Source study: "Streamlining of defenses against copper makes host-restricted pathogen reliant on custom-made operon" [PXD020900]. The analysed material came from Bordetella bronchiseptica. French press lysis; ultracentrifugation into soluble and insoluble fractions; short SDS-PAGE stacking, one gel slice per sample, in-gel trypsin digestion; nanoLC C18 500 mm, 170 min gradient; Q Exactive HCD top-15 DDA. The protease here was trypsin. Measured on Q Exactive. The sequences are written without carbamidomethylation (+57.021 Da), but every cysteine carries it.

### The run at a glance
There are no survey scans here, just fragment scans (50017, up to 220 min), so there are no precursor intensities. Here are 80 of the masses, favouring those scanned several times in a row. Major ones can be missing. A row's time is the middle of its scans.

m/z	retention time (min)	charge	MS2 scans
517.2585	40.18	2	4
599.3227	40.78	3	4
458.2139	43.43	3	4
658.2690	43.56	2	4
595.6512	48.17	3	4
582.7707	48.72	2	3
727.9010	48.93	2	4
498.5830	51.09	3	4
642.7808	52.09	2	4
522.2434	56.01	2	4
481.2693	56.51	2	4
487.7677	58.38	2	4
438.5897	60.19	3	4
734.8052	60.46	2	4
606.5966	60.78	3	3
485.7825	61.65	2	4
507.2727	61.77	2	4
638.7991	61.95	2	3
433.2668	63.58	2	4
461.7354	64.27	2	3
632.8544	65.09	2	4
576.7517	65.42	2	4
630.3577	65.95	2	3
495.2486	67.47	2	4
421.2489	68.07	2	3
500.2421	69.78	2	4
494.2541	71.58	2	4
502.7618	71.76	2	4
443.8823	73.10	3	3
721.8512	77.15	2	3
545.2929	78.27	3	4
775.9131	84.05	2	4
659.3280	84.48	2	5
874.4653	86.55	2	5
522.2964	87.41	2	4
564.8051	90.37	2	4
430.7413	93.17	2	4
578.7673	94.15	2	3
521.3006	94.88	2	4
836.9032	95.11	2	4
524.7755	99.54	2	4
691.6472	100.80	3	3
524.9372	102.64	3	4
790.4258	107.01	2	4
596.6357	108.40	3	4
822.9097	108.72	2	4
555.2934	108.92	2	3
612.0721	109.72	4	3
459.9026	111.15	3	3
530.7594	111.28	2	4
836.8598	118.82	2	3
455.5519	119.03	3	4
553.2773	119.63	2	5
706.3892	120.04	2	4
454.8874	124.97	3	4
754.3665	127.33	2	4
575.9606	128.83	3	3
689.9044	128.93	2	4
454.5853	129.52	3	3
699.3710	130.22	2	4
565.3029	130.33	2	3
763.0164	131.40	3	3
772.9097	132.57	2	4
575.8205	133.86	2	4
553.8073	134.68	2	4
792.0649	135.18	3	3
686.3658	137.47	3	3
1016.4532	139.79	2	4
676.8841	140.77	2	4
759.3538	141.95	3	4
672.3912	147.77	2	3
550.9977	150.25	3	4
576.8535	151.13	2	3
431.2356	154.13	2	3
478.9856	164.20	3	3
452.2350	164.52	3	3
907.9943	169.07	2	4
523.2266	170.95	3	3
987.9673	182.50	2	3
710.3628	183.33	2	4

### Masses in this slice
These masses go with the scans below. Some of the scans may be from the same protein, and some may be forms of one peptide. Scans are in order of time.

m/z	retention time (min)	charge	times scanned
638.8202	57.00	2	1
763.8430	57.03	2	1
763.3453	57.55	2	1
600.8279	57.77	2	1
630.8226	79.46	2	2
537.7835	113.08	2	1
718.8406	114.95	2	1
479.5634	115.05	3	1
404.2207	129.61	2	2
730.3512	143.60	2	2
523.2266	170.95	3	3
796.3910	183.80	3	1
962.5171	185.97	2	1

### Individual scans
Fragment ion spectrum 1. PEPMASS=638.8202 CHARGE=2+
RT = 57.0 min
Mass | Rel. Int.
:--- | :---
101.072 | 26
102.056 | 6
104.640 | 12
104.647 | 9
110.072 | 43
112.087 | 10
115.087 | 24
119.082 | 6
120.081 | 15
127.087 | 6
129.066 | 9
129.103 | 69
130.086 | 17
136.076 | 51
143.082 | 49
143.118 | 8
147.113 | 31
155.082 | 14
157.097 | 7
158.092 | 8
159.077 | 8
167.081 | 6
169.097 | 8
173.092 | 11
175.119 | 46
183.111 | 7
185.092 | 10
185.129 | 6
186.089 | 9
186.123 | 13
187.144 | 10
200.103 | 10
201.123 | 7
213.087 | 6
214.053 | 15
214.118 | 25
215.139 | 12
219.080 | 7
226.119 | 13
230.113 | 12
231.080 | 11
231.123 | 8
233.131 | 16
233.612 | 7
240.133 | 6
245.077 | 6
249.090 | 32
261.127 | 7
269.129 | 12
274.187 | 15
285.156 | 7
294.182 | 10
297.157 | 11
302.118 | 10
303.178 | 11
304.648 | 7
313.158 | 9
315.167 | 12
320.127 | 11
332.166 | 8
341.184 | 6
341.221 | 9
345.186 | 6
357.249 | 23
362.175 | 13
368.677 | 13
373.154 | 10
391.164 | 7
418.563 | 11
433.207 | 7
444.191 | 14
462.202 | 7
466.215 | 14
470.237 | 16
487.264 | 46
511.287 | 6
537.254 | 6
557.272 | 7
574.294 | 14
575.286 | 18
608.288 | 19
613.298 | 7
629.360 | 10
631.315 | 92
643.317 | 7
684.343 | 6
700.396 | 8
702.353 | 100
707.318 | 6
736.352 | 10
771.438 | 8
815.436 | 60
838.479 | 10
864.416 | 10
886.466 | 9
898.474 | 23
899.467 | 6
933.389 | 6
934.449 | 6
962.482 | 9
Fragment assignments: 112.087 = immonium R-NH3, 115.087 = a_2, 143.082 = b_2, 158.092 = y_1-NH3, 175.119 = y_1, 186.123 = a_3, 214.118 = b_3, 297.157 = b_4-H2O, 302.118 = int. ATM[+15.9949]-H2O, 315.167 = b_4, 320.127 = int. ATM[+15.9949], 332.166 = int. M[+15.9949]LA, 362.175 = int. TM[+15.9949]L, 391.164 = int. AATM[+15.9949], 444.191 = b_5-H2O, 462.202 = b_5, 470.237 = y_5-NH3, 487.264 = y_5, 511.287 = b_6-CH4SO, 557.272 = b_6-H2O, 574.294 = y_6, 575.286 = b_6, 631.315 = y_7, 684.343 = y_8-H2O, 702.353 = y_8, 815.436 = y_9, 898.474 = y_10-CH4SO
Candidate: AAATM[+15.9949]LAGSPGSAR [99%]
Apparently also in the isolation window: RGHDAAQAGYDAAGSQPLK (3+), giving 147.113 = y_1, 357.249 = y_3, 466.215 = b_4, 537.254 = b_5, 608.288 = b_6, 629.360 = y_6, 700.396 = y_7, 736.352 = b_7, 771.438 = y_8, 886.466 = y_9

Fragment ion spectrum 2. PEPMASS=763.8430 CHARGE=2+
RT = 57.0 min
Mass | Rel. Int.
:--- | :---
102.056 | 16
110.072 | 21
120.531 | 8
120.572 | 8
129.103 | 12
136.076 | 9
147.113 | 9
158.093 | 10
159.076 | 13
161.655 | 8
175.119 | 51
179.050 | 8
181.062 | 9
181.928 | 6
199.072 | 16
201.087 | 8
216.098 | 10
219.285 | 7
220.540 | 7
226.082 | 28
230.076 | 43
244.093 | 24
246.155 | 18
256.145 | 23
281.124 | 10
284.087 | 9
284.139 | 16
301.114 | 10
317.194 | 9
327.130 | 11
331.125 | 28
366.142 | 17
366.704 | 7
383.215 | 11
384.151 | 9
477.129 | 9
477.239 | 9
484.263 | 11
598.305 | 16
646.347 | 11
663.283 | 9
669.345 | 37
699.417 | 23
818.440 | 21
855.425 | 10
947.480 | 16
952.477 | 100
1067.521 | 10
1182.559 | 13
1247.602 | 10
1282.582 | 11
Fragment assignments: 102.056 = a_1, 110.072 = immonium H, 158.093 = y_1-NH3, 159.076 = int. TG, 175.119 = y_1, 216.098 = a_2, 226.082 = b_2-H2O, 230.076 = int. GGD, 244.093 = b_2, 246.155 = y_2, 256.145 = int. PW-CO, 284.139 = int. PW, 327.130 = b_3-H2O, 331.125 = int. TGGD, 383.215 = y_3, 384.151 = b_4-H2O, 484.263 = y_4, 598.305 = y_5, 669.345 = y_6, 855.425 = y_7, 952.477 = y_8, 1282.582 = y_12
Candidate: ENTGGDPWANTHAR picked at isotope +1 [99%]

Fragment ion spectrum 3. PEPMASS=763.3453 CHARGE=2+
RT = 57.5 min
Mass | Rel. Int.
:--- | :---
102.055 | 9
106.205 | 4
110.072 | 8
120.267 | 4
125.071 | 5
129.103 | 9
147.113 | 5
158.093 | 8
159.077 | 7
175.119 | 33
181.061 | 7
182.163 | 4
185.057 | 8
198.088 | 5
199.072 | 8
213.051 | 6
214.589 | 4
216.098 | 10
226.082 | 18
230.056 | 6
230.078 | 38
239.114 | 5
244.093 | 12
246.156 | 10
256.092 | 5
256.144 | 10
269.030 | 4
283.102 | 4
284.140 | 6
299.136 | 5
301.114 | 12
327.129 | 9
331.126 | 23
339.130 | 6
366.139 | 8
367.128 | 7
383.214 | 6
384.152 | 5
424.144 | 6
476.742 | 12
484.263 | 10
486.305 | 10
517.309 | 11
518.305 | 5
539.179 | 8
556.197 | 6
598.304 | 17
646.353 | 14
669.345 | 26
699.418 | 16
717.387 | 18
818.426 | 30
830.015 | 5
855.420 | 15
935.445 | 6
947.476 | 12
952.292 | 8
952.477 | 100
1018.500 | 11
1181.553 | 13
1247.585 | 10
Fragment assignments: 102.055 = a_1, 110.072 = immonium H, 158.093 = y_1-NH3, 159.077 = int. TG, 175.119 = y_1, 216.098 = a_2, 226.082 = b_2-H2O, 230.078 = int. GGD, 239.114 = int. TH, 244.093 = b_2, 246.156 = y_2, 256.144 = int. PW-CO, 284.140 = int. PW, 327.129 = b_3-H2O, 331.126 = int. TGGD, 383.214 = y_3, 384.152 = b_4-H2O, 476.742 = y_8^2+, 484.263 = y_4, 556.197 = b_6-H2O, 598.304 = y_5, 669.345 = y_6, 855.420 = y_7, 935.445 = y_8-NH3, 952.477 = y_8, 1181.553 = y_11
Candidate: ENTGGDPWANTHAR [99%]

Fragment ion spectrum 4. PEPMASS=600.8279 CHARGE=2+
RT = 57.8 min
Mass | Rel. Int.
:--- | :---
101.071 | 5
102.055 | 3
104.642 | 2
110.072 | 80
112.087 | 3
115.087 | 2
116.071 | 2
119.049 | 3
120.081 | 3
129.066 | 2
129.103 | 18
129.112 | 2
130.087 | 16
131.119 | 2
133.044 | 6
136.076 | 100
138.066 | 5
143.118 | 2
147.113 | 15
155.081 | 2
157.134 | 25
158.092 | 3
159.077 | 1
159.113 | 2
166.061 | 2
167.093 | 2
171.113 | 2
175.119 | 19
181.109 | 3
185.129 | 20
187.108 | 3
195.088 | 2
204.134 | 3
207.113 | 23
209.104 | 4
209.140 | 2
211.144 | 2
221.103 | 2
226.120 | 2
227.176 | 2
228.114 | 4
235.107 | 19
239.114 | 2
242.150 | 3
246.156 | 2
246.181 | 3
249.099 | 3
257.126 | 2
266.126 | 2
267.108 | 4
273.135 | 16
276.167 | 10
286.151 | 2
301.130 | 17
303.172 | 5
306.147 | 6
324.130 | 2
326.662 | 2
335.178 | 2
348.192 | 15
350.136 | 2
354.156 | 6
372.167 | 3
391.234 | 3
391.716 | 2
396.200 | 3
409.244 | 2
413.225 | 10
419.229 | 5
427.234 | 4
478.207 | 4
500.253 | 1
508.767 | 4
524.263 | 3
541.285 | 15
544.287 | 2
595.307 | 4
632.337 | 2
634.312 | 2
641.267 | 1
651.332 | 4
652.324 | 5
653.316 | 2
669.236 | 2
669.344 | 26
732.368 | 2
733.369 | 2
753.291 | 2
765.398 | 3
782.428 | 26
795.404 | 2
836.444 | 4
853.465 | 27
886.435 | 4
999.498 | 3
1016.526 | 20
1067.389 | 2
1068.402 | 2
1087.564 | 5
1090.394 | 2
Fragment assignments: 101.071 = immonium Q, 110.072 = immonium H, 112.087 = immonium R-NH3, 129.112 = immonium R, 136.076 = immonium Y, 157.134 = a_2, 158.092 = y_1-NH3, 175.119 = y_1, 185.129 = b_2, 207.113 = int. AY-CO, 221.103 = int. HT-H2O, 235.107 = int. AY, 239.114 = int. HT, 242.150 = int. LQ, 257.126 = int. QQ, 266.126 = int. QH, 276.167 = y_2, 306.147 = int. AYA, 326.662 = y_5-NH3^2+, 335.178 = y_5^2+, 348.192 = b_3, 391.234 = a_4, 391.716 = y_6^2+, 396.200 = y_3-NH3, 413.225 = y_3, 419.229 = b_4, 427.234 = y_7^2+, 500.253 = y_8-NH3^2+, 508.767 = y_8^2+, 524.263 = y_4-NH3, 541.285 = y_4, 544.287 = y_9^2+, 651.332 = y_5-H2O, 652.324 = y_5-NH3, 669.344 = y_5, 765.398 = y_6-NH3, 782.428 = y_6, 836.444 = y_7-NH3, 853.465 = y_7, 999.498 = y_8-NH3, 1016.526 = y_8, 1087.564 = y_9
Candidate: LAYALQQHTR [99%]

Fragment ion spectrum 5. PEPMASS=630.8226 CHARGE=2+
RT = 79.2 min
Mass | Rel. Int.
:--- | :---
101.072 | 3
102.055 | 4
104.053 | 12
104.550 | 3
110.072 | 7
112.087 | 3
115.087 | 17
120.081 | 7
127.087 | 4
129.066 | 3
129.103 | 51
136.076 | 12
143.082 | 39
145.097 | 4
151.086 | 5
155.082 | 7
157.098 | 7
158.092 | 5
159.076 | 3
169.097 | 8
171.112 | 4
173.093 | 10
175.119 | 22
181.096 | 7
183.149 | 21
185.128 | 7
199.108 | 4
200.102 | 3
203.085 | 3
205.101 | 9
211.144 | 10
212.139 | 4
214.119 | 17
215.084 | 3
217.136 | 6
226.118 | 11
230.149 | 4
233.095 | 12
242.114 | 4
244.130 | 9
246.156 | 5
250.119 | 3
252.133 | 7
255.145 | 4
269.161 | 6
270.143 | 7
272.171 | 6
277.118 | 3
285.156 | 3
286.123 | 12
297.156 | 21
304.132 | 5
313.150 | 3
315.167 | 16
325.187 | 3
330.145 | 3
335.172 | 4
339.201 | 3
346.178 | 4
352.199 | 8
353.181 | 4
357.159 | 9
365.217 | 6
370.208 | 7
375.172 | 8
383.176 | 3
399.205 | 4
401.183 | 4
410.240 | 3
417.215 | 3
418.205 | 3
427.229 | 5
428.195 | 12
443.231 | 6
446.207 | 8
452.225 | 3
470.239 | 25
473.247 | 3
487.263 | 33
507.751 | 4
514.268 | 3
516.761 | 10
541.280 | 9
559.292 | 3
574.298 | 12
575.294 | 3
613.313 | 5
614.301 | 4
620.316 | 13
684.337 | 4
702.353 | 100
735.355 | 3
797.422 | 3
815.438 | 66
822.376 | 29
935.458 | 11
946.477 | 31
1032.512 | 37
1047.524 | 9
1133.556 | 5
Against scan 1, the neutral mass is about 16.00 Da lighter. Shared peaks include scan 1's b_2, b_3, b_4, y_1, y_5, y_6, y_8 and y_9. Shifted by that mass: scan 1's b_5 to 446.207, b_6 to 559.292.
Fragment assignments: 101.072 = int. AG-CO, 104.053 = immonium M, 112.087 = immonium R-NH3, 115.087 = a_2, 127.087 = int. PG-CO, 129.066 = int. AG, 143.082 = b_2, 145.097 = int. AT-CO, 155.082 = int. PG, 158.092 = y_1-NH3, 159.076 = int. SA, 173.093 = int. AT, 175.119 = y_1, 185.128 = int. LA, 205.101 = int. TM-CO, 214.119 = b_3, 215.084 = int. TM-H2O, 226.118 = int. AAT-H2O, 233.095 = int. TM, 242.114 = int. GSP, 244.130 = int. AAT, 246.156 = y_2, 286.123 = int. ATM-H2O, 297.156 = b_4-H2O, 304.132 = int. ATM, 313.150 = int. AGSP, 315.167 = b_4, 346.178 = int. TML, 375.172 = int. AATM, 417.215 = int. ATML, 428.195 = b_5-H2O, 446.207 = b_5, 470.239 = y_5-NH3, 487.263 = y_5, 541.280 = b_6-H2O, 559.292 = b_6, 574.298 = y_6, 684.337 = y_8-H2O, 702.353 = y_8, 797.422 = y_9-H2O, 815.438 = y_9, 946.477 = y_10, 1047.524 = y_11
Candidate: AAATMLAGSPGSAR [99%]
Apparently also in the isolation window: KTPLSDFSNPR (2+), giving 230.149 = b_2, 272.171 = y_2, 473.247 = y_4, 620.316 = y_5, 822.376 = y_7, 935.458 = y_8, 1032.512 = y_9, 1133.556 = y_10

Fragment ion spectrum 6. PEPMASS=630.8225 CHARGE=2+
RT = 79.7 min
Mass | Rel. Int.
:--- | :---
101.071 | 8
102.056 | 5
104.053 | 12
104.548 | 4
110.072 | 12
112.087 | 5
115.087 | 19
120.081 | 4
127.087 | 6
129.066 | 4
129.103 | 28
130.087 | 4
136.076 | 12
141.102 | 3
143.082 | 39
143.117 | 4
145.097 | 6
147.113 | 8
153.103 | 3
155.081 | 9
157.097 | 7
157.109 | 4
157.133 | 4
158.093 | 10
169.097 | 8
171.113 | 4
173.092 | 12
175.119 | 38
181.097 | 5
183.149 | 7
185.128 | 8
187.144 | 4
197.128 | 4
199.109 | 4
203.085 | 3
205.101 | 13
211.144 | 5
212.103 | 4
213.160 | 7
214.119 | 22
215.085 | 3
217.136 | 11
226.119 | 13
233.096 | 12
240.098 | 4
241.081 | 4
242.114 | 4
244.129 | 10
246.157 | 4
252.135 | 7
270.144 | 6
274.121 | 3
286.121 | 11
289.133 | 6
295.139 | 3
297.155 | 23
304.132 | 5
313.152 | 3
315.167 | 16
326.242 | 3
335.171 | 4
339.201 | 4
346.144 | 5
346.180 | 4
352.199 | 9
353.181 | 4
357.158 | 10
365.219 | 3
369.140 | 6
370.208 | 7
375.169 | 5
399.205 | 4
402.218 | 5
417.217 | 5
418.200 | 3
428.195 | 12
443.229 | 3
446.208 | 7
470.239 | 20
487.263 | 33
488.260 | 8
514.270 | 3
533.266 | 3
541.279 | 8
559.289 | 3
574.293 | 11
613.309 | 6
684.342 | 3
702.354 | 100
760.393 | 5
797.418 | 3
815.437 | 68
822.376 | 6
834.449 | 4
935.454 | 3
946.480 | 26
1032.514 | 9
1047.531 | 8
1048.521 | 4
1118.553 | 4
The same precursor as scan 5. Recurring here: scan 5's y_1, y_2, y_5, y_6, y_8, y_9, y_10 and y_11.
Fragment assignments: 101.071 = int. AG-CO, 104.053 = immonium M, 112.087 = immonium R-NH3, 115.087 = a_2, 127.087 = int. PG-CO, 129.066 = int. AG, 143.082 = b_2, 145.097 = int. AT-CO, 155.081 = int. PG, 157.109 = y_1-H2O, 157.133 = int. LA-CO, 158.093 = y_1-NH3, 173.092 = int. AT, 175.119 = y_1, 185.128 = int. LA, 205.101 = int. TM-CO, 214.119 = b_3, 215.085 = int. TM-H2O, 226.119 = int. AAT-H2O, 233.096 = int. TM, 242.114 = int. GSP, 244.129 = int. AAT, 246.157 = y_2, 286.121 = int. ATM-H2O, 297.155 = b_4-H2O, 304.132 = int. ATM, 313.152 = int. AGSP, 315.167 = b_4, 346.180 = int. TML, 375.169 = int. AATM, 417.217 = int. ATML, 428.195 = b_5-H2O, 446.208 = b_5, 470.239 = y_5-NH3, 487.263 = y_5, 541.279 = b_6-H2O, 559.289 = b_6, 574.293 = y_6, 613.309 = y_7-H2O, 684.342 = y_8-H2O, 702.354 = y_8, 815.437 = y_9, 946.480 = y_10, 1047.531 = y_11
Candidate: AAATMLAGSPGSAR [99%]

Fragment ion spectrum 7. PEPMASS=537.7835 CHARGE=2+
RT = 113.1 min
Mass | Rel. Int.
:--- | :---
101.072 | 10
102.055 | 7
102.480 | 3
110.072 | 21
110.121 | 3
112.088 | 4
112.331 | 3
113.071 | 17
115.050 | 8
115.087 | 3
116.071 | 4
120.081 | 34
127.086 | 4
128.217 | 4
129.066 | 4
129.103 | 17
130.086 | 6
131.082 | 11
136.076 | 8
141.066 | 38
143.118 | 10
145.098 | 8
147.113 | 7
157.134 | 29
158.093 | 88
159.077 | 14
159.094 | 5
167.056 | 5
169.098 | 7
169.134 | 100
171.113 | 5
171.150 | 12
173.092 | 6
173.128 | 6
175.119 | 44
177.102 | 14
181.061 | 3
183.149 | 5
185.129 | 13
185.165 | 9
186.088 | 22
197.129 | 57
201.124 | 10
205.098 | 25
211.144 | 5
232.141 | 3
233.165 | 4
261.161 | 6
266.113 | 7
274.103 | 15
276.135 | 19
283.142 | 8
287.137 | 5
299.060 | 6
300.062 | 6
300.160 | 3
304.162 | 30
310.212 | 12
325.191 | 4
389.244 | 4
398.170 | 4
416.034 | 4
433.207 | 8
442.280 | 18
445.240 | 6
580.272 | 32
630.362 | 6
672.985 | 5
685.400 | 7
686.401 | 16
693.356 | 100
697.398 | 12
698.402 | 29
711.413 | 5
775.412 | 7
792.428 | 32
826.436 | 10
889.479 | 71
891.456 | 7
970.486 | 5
Fragment assignments: 102.055 = immonium E, 112.088 = immonium R-NH3, 120.081 = immonium F, 158.093 = a_2, 175.119 = y_1, 186.088 = b_2, 266.113 = b_3-NH3, 283.142 = b_3, 287.137 = y_2-NH3, 304.162 = y_2, 310.212 = int. PVL, 433.207 = y_3, 445.240 = y_7^2+, 580.272 = y_4, 693.356 = y_5, 792.428 = y_6, 889.479 = y_7
Candidate: NAPVLFEER [99%]

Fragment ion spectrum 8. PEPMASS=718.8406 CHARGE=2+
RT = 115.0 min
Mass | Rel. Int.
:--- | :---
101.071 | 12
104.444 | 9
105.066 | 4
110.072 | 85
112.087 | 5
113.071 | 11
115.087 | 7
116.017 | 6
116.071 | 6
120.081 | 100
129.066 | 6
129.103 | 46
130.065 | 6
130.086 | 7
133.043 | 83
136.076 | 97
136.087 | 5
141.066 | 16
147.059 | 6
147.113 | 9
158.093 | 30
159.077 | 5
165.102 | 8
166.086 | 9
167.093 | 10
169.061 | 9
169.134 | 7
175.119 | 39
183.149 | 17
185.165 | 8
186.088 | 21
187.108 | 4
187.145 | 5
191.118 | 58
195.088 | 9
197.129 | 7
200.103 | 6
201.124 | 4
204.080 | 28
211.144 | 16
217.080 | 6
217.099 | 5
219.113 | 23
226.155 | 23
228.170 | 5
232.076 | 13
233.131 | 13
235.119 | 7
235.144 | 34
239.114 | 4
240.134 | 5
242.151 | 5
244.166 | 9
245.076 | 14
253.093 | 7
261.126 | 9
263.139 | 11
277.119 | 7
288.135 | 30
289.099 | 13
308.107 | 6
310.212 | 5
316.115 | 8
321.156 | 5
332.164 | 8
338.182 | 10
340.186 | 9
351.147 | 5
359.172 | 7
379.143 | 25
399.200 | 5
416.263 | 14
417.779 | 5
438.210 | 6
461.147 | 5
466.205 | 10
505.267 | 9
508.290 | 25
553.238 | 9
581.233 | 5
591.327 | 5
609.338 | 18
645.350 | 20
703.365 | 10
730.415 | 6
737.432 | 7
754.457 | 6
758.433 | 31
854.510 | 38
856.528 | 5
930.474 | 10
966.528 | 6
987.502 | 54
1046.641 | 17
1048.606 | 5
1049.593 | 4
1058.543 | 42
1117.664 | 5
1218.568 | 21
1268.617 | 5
Fragment assignments: 101.071 = int. AG-CO, 110.072 = immonium H, 112.087 = immonium R-NH3, 120.081 = immonium F, 129.066 = int. AG, 133.043 = immonium C(cam), 136.076 = immonium Y, 158.093 = y_1-NH3, 167.093 = int. HG-CO, 175.119 = y_1, 186.088 = int. AGG, 191.118 = a_2, 195.088 = int. HG, 204.080 = int. CA-CO, 219.113 = b_2, 232.076 = int. CA, 289.099 = int. CAG, 308.107 = int. FC, 321.156 = y_2-NH3, 338.182 = y_2, 351.147 = a_3, 379.143 = b_3, 508.290 = y_4, 645.350 = y_5, 758.433 = y_6, 930.474 = y_8, 987.502 = y_9, 1058.543 = y_10, 1218.568 = y_11
Candidate: AFCAGGDLHGLYR [99%]

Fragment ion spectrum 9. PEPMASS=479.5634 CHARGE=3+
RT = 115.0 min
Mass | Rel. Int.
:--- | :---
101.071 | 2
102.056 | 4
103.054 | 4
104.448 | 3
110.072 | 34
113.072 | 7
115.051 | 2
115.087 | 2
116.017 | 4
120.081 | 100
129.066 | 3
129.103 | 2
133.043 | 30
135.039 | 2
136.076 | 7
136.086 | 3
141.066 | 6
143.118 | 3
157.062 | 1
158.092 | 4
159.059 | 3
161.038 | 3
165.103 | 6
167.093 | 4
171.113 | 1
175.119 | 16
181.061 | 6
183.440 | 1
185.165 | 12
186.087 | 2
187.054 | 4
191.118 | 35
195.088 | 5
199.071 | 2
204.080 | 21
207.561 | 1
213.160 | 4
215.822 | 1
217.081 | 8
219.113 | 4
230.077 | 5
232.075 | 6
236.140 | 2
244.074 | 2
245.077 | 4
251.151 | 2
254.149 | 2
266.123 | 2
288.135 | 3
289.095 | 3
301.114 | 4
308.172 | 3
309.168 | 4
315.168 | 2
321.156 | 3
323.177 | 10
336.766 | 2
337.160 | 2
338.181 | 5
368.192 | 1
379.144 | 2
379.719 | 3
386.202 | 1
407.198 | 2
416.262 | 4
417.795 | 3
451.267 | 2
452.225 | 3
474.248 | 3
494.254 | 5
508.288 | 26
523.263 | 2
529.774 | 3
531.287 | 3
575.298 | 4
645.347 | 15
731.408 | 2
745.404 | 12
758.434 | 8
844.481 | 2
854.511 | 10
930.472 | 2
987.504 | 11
The same neutral mass as scan 8, at another charge and at about the same time. Recurring here: scan 8's b_3, y_1, y_2, y_4, y_5, y_6, y_8 and y_9.
Fragment assignments: 101.071 = int. AG-CO, 110.072 = immonium H, 115.051 = int. GG, 120.081 = immonium F, 129.066 = int. AG, 133.043 = immonium C(cam), 136.076 = immonium Y, 143.118 = int. GL-CO, 158.092 = y_1-NH3, 167.093 = int. HG-CO, 171.113 = int. GL, 175.119 = y_1, 186.087 = int. AGG, 191.118 = a_2, 195.088 = int. HG, 204.080 = int. CA-CO, 219.113 = b_2, 230.077 = int. GGD, 232.075 = int. CA, 251.151 = int. LH, 289.095 = int. CAG, 301.114 = int. AGGD, 308.172 = int. LHG, 321.156 = y_2-NH3, 323.177 = y_5^2+, 338.181 = y_2, 379.144 = b_3, 379.719 = y_6^2+, 451.267 = y_3, 494.254 = y_9^2+, 508.288 = y_4, 529.774 = y_10^2+, 645.347 = y_5, 758.434 = y_6, 930.472 = y_8, 987.504 = y_9
Candidate: AFCAGGDLHGLYR [99%]

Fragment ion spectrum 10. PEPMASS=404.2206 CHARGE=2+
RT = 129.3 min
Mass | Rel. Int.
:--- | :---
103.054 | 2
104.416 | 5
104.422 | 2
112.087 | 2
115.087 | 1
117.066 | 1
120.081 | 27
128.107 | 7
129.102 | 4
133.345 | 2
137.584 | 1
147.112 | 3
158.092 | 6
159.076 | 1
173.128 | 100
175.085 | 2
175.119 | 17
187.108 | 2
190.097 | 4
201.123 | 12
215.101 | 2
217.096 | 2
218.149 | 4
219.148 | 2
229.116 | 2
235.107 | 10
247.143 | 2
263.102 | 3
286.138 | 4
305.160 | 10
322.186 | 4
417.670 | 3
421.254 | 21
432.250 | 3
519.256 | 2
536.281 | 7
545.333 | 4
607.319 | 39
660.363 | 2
Fragment assignments: 112.087 = immonium R-NH3, 120.081 = immonium F, 158.092 = y_1-NH3, 173.128 = a_2, 175.119 = y_1, 187.108 = int. DV-CO, 201.123 = b_2, 215.101 = int. DV, 219.148 = int. VF-CO, 247.143 = int. VF, 286.138 = int. ADV, 305.160 = y_2-NH3, 322.186 = y_2, 421.254 = y_3, 519.256 = y_4-NH3, 536.281 = y_4, 607.319 = y_5
Candidate: SLADVFR [99%]

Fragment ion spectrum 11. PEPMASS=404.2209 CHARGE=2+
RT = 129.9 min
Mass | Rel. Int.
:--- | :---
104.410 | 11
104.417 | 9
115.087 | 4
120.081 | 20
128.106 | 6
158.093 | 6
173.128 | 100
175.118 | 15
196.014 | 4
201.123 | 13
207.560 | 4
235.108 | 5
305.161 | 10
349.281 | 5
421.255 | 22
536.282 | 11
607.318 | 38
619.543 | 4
The same precursor as scan 10. The peaks in common include that scan's b_2, y_1, y_3, y_4 and y_5.
Fragment assignments: 120.081 = immonium F, 158.093 = y_1-NH3, 173.128 = a_2, 175.118 = y_1, 201.123 = b_2, 305.161 = y_2-NH3, 421.255 = y_3, 536.282 = y_4, 607.318 = y_5
Candidate: SLADVFR [99%]

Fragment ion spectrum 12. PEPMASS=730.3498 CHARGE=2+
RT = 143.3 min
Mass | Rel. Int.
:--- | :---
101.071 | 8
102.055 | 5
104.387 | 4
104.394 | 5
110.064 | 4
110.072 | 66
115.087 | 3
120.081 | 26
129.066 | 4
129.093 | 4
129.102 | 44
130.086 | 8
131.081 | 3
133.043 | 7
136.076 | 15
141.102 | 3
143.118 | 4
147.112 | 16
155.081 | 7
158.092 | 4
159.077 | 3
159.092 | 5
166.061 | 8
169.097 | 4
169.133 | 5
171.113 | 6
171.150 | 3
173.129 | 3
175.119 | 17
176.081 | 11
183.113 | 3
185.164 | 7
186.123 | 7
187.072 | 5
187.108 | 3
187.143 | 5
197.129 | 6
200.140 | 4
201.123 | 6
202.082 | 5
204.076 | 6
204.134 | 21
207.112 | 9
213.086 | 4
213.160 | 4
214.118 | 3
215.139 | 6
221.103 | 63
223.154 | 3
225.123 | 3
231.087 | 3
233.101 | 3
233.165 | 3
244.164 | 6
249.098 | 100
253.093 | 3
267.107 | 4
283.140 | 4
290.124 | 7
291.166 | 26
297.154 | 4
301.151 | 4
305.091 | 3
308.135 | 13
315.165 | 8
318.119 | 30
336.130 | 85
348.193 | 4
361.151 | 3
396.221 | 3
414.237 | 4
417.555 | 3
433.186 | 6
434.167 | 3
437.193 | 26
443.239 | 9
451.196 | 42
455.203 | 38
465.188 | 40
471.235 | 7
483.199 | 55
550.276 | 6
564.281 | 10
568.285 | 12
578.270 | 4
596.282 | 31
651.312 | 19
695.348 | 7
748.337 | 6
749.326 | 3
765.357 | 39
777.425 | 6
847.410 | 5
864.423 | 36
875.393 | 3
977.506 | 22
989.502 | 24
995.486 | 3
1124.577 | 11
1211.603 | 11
Fragment assignments: 101.071 = immonium Q, 110.072 = immonium H, 120.081 = immonium F, 129.102 = y_1-H2O, 130.086 = y_1-NH3, 133.043 = immonium C(cam), 147.112 = y_1, 173.129 = int. SL-CO, 183.113 = int. SL-H2O, 185.164 = int. LV-CO, 186.123 = y_2-H2O, 187.108 = y_2-NH3, 201.123 = int. SL, 202.082 = int. NS, 204.134 = y_2, 213.160 = int. LV, 214.118 = int. VN, 221.103 = a_2, 231.087 = b_2-H2O, 249.098 = b_2, 283.140 = int. VNS-H2O, 291.166 = y_3, 297.154 = int. NSL-H2O, 301.151 = int. VNS, 305.091 = int. CSG, 308.135 = a_3, 315.165 = int. NSL, 318.119 = b_3-H2O, 336.130 = b_3, 348.193 = int. SFL, 361.151 = int. SLC, 414.237 = int. LVNS, 433.186 = y_4-H2O, 434.167 = y_4-NH3, 451.196 = y_4, 455.203 = a_4, 465.188 = b_4-H2O, 483.199 = b_4, 564.281 = y_5, 578.270 = b_5-H2O, 596.282 = b_5, 651.312 = y_6, 695.348 = b_6, 765.357 = y_7, 864.423 = y_8, 977.506 = y_9, 1124.577 = y_10, 1211.603 = y_11
Candidate: [-17.0265]-QHSFLVNSLCSGK [99%]
Apparently also in the isolation window: YGLHPDEAAAFIR (2+), giving 175.119 = y_1, 471.235 = b_4, 568.285 = b_5, 777.425 = y_7, 989.502 = y_9

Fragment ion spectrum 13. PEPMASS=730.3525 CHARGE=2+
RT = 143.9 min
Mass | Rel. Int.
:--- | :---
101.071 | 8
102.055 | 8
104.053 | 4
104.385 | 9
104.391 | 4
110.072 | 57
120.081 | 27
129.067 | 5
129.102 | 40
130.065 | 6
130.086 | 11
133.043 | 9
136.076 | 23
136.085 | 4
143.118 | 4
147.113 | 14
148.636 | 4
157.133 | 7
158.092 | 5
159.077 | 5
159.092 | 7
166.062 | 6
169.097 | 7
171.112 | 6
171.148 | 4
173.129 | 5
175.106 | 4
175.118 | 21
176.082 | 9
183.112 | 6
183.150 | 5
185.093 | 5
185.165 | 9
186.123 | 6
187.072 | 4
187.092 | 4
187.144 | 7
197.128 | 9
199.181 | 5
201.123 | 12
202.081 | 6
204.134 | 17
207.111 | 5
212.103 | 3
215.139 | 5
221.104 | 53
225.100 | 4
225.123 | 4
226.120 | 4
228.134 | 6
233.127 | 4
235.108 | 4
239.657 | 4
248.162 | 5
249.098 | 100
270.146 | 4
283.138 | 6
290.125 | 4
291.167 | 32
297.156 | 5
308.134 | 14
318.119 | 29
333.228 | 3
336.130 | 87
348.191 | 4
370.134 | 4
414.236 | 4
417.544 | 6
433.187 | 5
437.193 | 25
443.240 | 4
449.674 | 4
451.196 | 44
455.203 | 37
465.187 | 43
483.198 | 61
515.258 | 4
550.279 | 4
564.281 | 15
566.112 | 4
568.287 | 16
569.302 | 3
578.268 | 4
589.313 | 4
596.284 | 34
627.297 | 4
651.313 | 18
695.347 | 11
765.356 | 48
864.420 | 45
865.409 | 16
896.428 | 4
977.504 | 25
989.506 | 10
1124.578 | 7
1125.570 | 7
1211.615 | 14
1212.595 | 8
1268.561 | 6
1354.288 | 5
Same precursor as scan 12. Recurring here: scan 12's y_4, y_5, y_6, y_7, y_8, y_9, y_10 and y_11.
Fragment assignments: 101.071 = immonium Q, 110.072 = immonium H, 120.081 = immonium F, 129.102 = y_1-H2O, 130.086 = y_1-NH3, 133.043 = immonium C(cam), 147.113 = y_1, 173.129 = int. SL-CO, 183.112 = int. SL-H2O, 186.123 = y_2-H2O, 201.123 = int. SL, 202.081 = int. NS, 204.134 = y_2, 207.111 = int. SF-CO, 221.104 = a_2, 225.100 = int. HS, 235.108 = int. SF, 249.098 = b_2, 291.167 = y_3, 308.134 = a_3, 318.119 = b_3-H2O, 336.130 = b_3, 348.191 = int. SFL, 414.236 = int. LVNS, 433.187 = y_4-H2O, 451.196 = y_4, 455.203 = a_4, 465.187 = b_4-H2O, 483.198 = b_4, 564.281 = y_5, 568.287 = a_5, 578.268 = b_5-H2O, 596.284 = b_5, 651.313 = y_6, 695.347 = b_6, 765.356 = y_7, 864.420 = y_8, 896.428 = b_8, 977.504 = y_9, 1124.578 = y_10, 1211.615 = y_11
Candidate: [-17.0265]-QHSFLVNSLCSGK [99%]

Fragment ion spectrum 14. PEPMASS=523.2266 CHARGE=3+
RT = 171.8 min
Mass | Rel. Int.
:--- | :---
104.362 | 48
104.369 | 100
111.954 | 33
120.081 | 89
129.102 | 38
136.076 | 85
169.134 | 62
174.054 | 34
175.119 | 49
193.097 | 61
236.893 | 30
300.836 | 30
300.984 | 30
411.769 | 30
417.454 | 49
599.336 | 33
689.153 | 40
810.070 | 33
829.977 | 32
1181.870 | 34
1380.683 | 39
Fragment assignments: nothing assigned
Candidate: no peptide assigned

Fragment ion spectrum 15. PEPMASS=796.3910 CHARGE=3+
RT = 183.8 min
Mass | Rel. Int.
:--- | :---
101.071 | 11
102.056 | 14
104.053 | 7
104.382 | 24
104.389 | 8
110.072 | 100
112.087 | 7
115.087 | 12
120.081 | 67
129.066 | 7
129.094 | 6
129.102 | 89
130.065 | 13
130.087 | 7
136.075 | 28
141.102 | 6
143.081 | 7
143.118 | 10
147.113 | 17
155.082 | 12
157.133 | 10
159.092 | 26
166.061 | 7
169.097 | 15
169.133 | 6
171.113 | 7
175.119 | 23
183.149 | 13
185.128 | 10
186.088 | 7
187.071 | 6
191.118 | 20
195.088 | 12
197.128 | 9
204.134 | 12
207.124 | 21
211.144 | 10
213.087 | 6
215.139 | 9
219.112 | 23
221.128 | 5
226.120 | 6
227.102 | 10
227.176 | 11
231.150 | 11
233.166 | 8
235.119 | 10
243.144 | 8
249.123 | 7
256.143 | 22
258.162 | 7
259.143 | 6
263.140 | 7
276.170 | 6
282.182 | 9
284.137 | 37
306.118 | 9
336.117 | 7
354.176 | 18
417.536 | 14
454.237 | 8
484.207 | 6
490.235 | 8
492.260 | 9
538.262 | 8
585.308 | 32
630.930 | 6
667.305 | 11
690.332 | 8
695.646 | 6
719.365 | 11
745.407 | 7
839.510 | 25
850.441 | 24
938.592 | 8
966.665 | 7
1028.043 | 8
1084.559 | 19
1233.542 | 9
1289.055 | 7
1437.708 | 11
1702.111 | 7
Fragment assignments: 101.071 = immonium Q, 102.056 = immonium E, 110.072 = immonium H, 120.081 = immonium F, 129.066 = y_2-H2O, 159.092 = immonium W, 226.120 = int. PAG, 258.162 = b_2-H2O, 259.143 = b_2-NH3, 276.170 = b_2, 282.182 = int. PLA, 284.137 = y_3, 354.176 = int. PAGQ, 454.237 = y_5, 538.262 = b_4, 667.305 = b_5, 719.365 = y_15^2+, 850.441 = y_9, 1084.559 = y_11, 1437.708 = y_15
Candidate: KFFDEPWPAGQPHPLADLGHGA [90%]

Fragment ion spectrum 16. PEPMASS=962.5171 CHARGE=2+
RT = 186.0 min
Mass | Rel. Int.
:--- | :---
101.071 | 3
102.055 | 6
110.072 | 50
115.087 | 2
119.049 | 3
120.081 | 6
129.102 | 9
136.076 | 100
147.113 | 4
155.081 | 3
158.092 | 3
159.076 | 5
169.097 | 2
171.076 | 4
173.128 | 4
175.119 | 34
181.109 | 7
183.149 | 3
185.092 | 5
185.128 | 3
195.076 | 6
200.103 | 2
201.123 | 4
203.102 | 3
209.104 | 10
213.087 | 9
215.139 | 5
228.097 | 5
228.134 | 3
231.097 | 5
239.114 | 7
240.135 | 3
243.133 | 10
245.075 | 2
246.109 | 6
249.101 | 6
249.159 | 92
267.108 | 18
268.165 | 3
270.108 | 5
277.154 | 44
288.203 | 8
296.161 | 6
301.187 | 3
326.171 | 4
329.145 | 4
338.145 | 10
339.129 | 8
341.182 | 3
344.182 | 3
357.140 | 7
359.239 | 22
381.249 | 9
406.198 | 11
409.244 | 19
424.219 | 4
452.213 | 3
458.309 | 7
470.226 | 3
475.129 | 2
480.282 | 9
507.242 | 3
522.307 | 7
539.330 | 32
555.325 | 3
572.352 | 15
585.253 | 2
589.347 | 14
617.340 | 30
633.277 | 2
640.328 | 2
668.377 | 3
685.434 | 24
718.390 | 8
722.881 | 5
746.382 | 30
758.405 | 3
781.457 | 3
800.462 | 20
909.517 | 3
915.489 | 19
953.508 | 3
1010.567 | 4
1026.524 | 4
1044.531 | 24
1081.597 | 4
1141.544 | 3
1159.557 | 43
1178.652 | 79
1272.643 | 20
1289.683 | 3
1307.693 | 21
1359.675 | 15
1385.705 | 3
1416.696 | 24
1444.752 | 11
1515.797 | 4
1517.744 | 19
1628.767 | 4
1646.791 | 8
Fragment assignments: 101.071 = immonium Q, 102.055 = immonium E, 110.072 = immonium H, 155.081 = a_2, 158.092 = y_1-NH3, 175.119 = y_1, 268.165 = a_3, 288.203 = y_2, 296.161 = b_3, 338.145 = int. AHE, 381.249 = a_4, 409.244 = b_4, 480.282 = b_5, 522.307 = y_5-NH3, 539.330 = y_5, 589.347 = a_6, 617.340 = b_6, 640.328 = int. PATQLE, 668.377 = y_6, 718.390 = a_7, 722.881 = y_13^2+, 746.382 = b_7, 758.405 = y_14^2+, 781.457 = y_7, 909.517 = y_8, 953.508 = p-H2O^2+, 1010.567 = y_9, 1081.597 = y_10, 1178.652 = y_11, 1289.683 = y_12-H2O, 1307.693 = y_12, 1385.705 = b_13, 1444.752 = y_13, 1515.797 = y_14
Candidate: [-17.0265]-QALLAHEPATQLEPGPLR [99%]
Apparently also in the isolation window: YLETGSLDEDDINVALR (2+), giving 277.154 = b_2, 359.239 = y_3, 406.198 = b_3, 458.309 = y_4, 507.242 = b_4, 572.352 = y_5, 685.434 = y_6, 800.462 = y_7, 915.489 = y_8, 1044.531 = y_9, 1159.557 = y_10, 1272.643 = y_11, 1359.675 = y_12, 1416.696 = y_13, 1517.744 = y_14, 1646.791 = y_15

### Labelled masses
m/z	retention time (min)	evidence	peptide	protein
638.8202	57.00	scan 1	AAATM[+15.9949]LAGSPGSAR	3-hydroxyisobutyryl-CoA hydrolase (A0A0H3LVT2)
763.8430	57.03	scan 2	ENTGGDPWANTHAR picked at isotope +1	3-hydroxyisobutyryl-CoA hydrolase (A0A0H3LVT2)
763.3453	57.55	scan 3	ENTGGDPWANTHAR	3-hydroxyisobutyryl-CoA hydrolase (A0A0H3LVT2)
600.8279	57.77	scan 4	LAYALQQHTR	3-hydroxyisobutyryl-CoA hydrolase (A0A0H3LVT2)
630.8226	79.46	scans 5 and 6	AAATMLAGSPGSAR	3-hydroxyisobutyryl-CoA hydrolase (A0A0H3LVT2)
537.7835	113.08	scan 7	NAPVLFEER	3-hydroxyisobutyryl-CoA hydrolase (A0A0H3LVT2)
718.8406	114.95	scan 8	AFCAGGDLHGLYR	3-hydroxyisobutyryl-CoA hydrolase (A0A0H3LVT2)
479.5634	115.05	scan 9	AFCAGGDLHGLYR	3-hydroxyisobutyryl-CoA hydrolase (A0A0H3LVT2)
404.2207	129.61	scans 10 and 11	SLADVFR	3-hydroxyisobutyryl-CoA hydrolase (A0A0H3LVT2)
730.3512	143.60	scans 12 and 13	[-17.0265]-QHSFLVNSLCSGK	3-hydroxyisobutyryl-CoA hydrolase (A0A0H3LVT2)
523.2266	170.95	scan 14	unknown	-
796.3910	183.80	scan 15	KFFDEPWPAGQPHPLADLGHGA	3-hydroxyisobutyryl-CoA hydrolase (A0A0H3LVT2)
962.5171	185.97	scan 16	[-17.0265]-QALLAHEPATQLEPGPLR	3-hydroxyisobutyryl-CoA hydrolase (A0A0H3LVT2)

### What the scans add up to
- Scans 1, 2, 3, 4, 5, 6, 7, 8, 9, 10, 11, 12, 13, 15 and 16: 9 peptides of 3-hydroxyisobutyryl-CoA hydrolase (BB2631, A0A0H3LVT2). These scans cover residues 2-10, 65-77, 81-94, 237-267, 290-313, 316-322 and 369-390 of its 390 residues.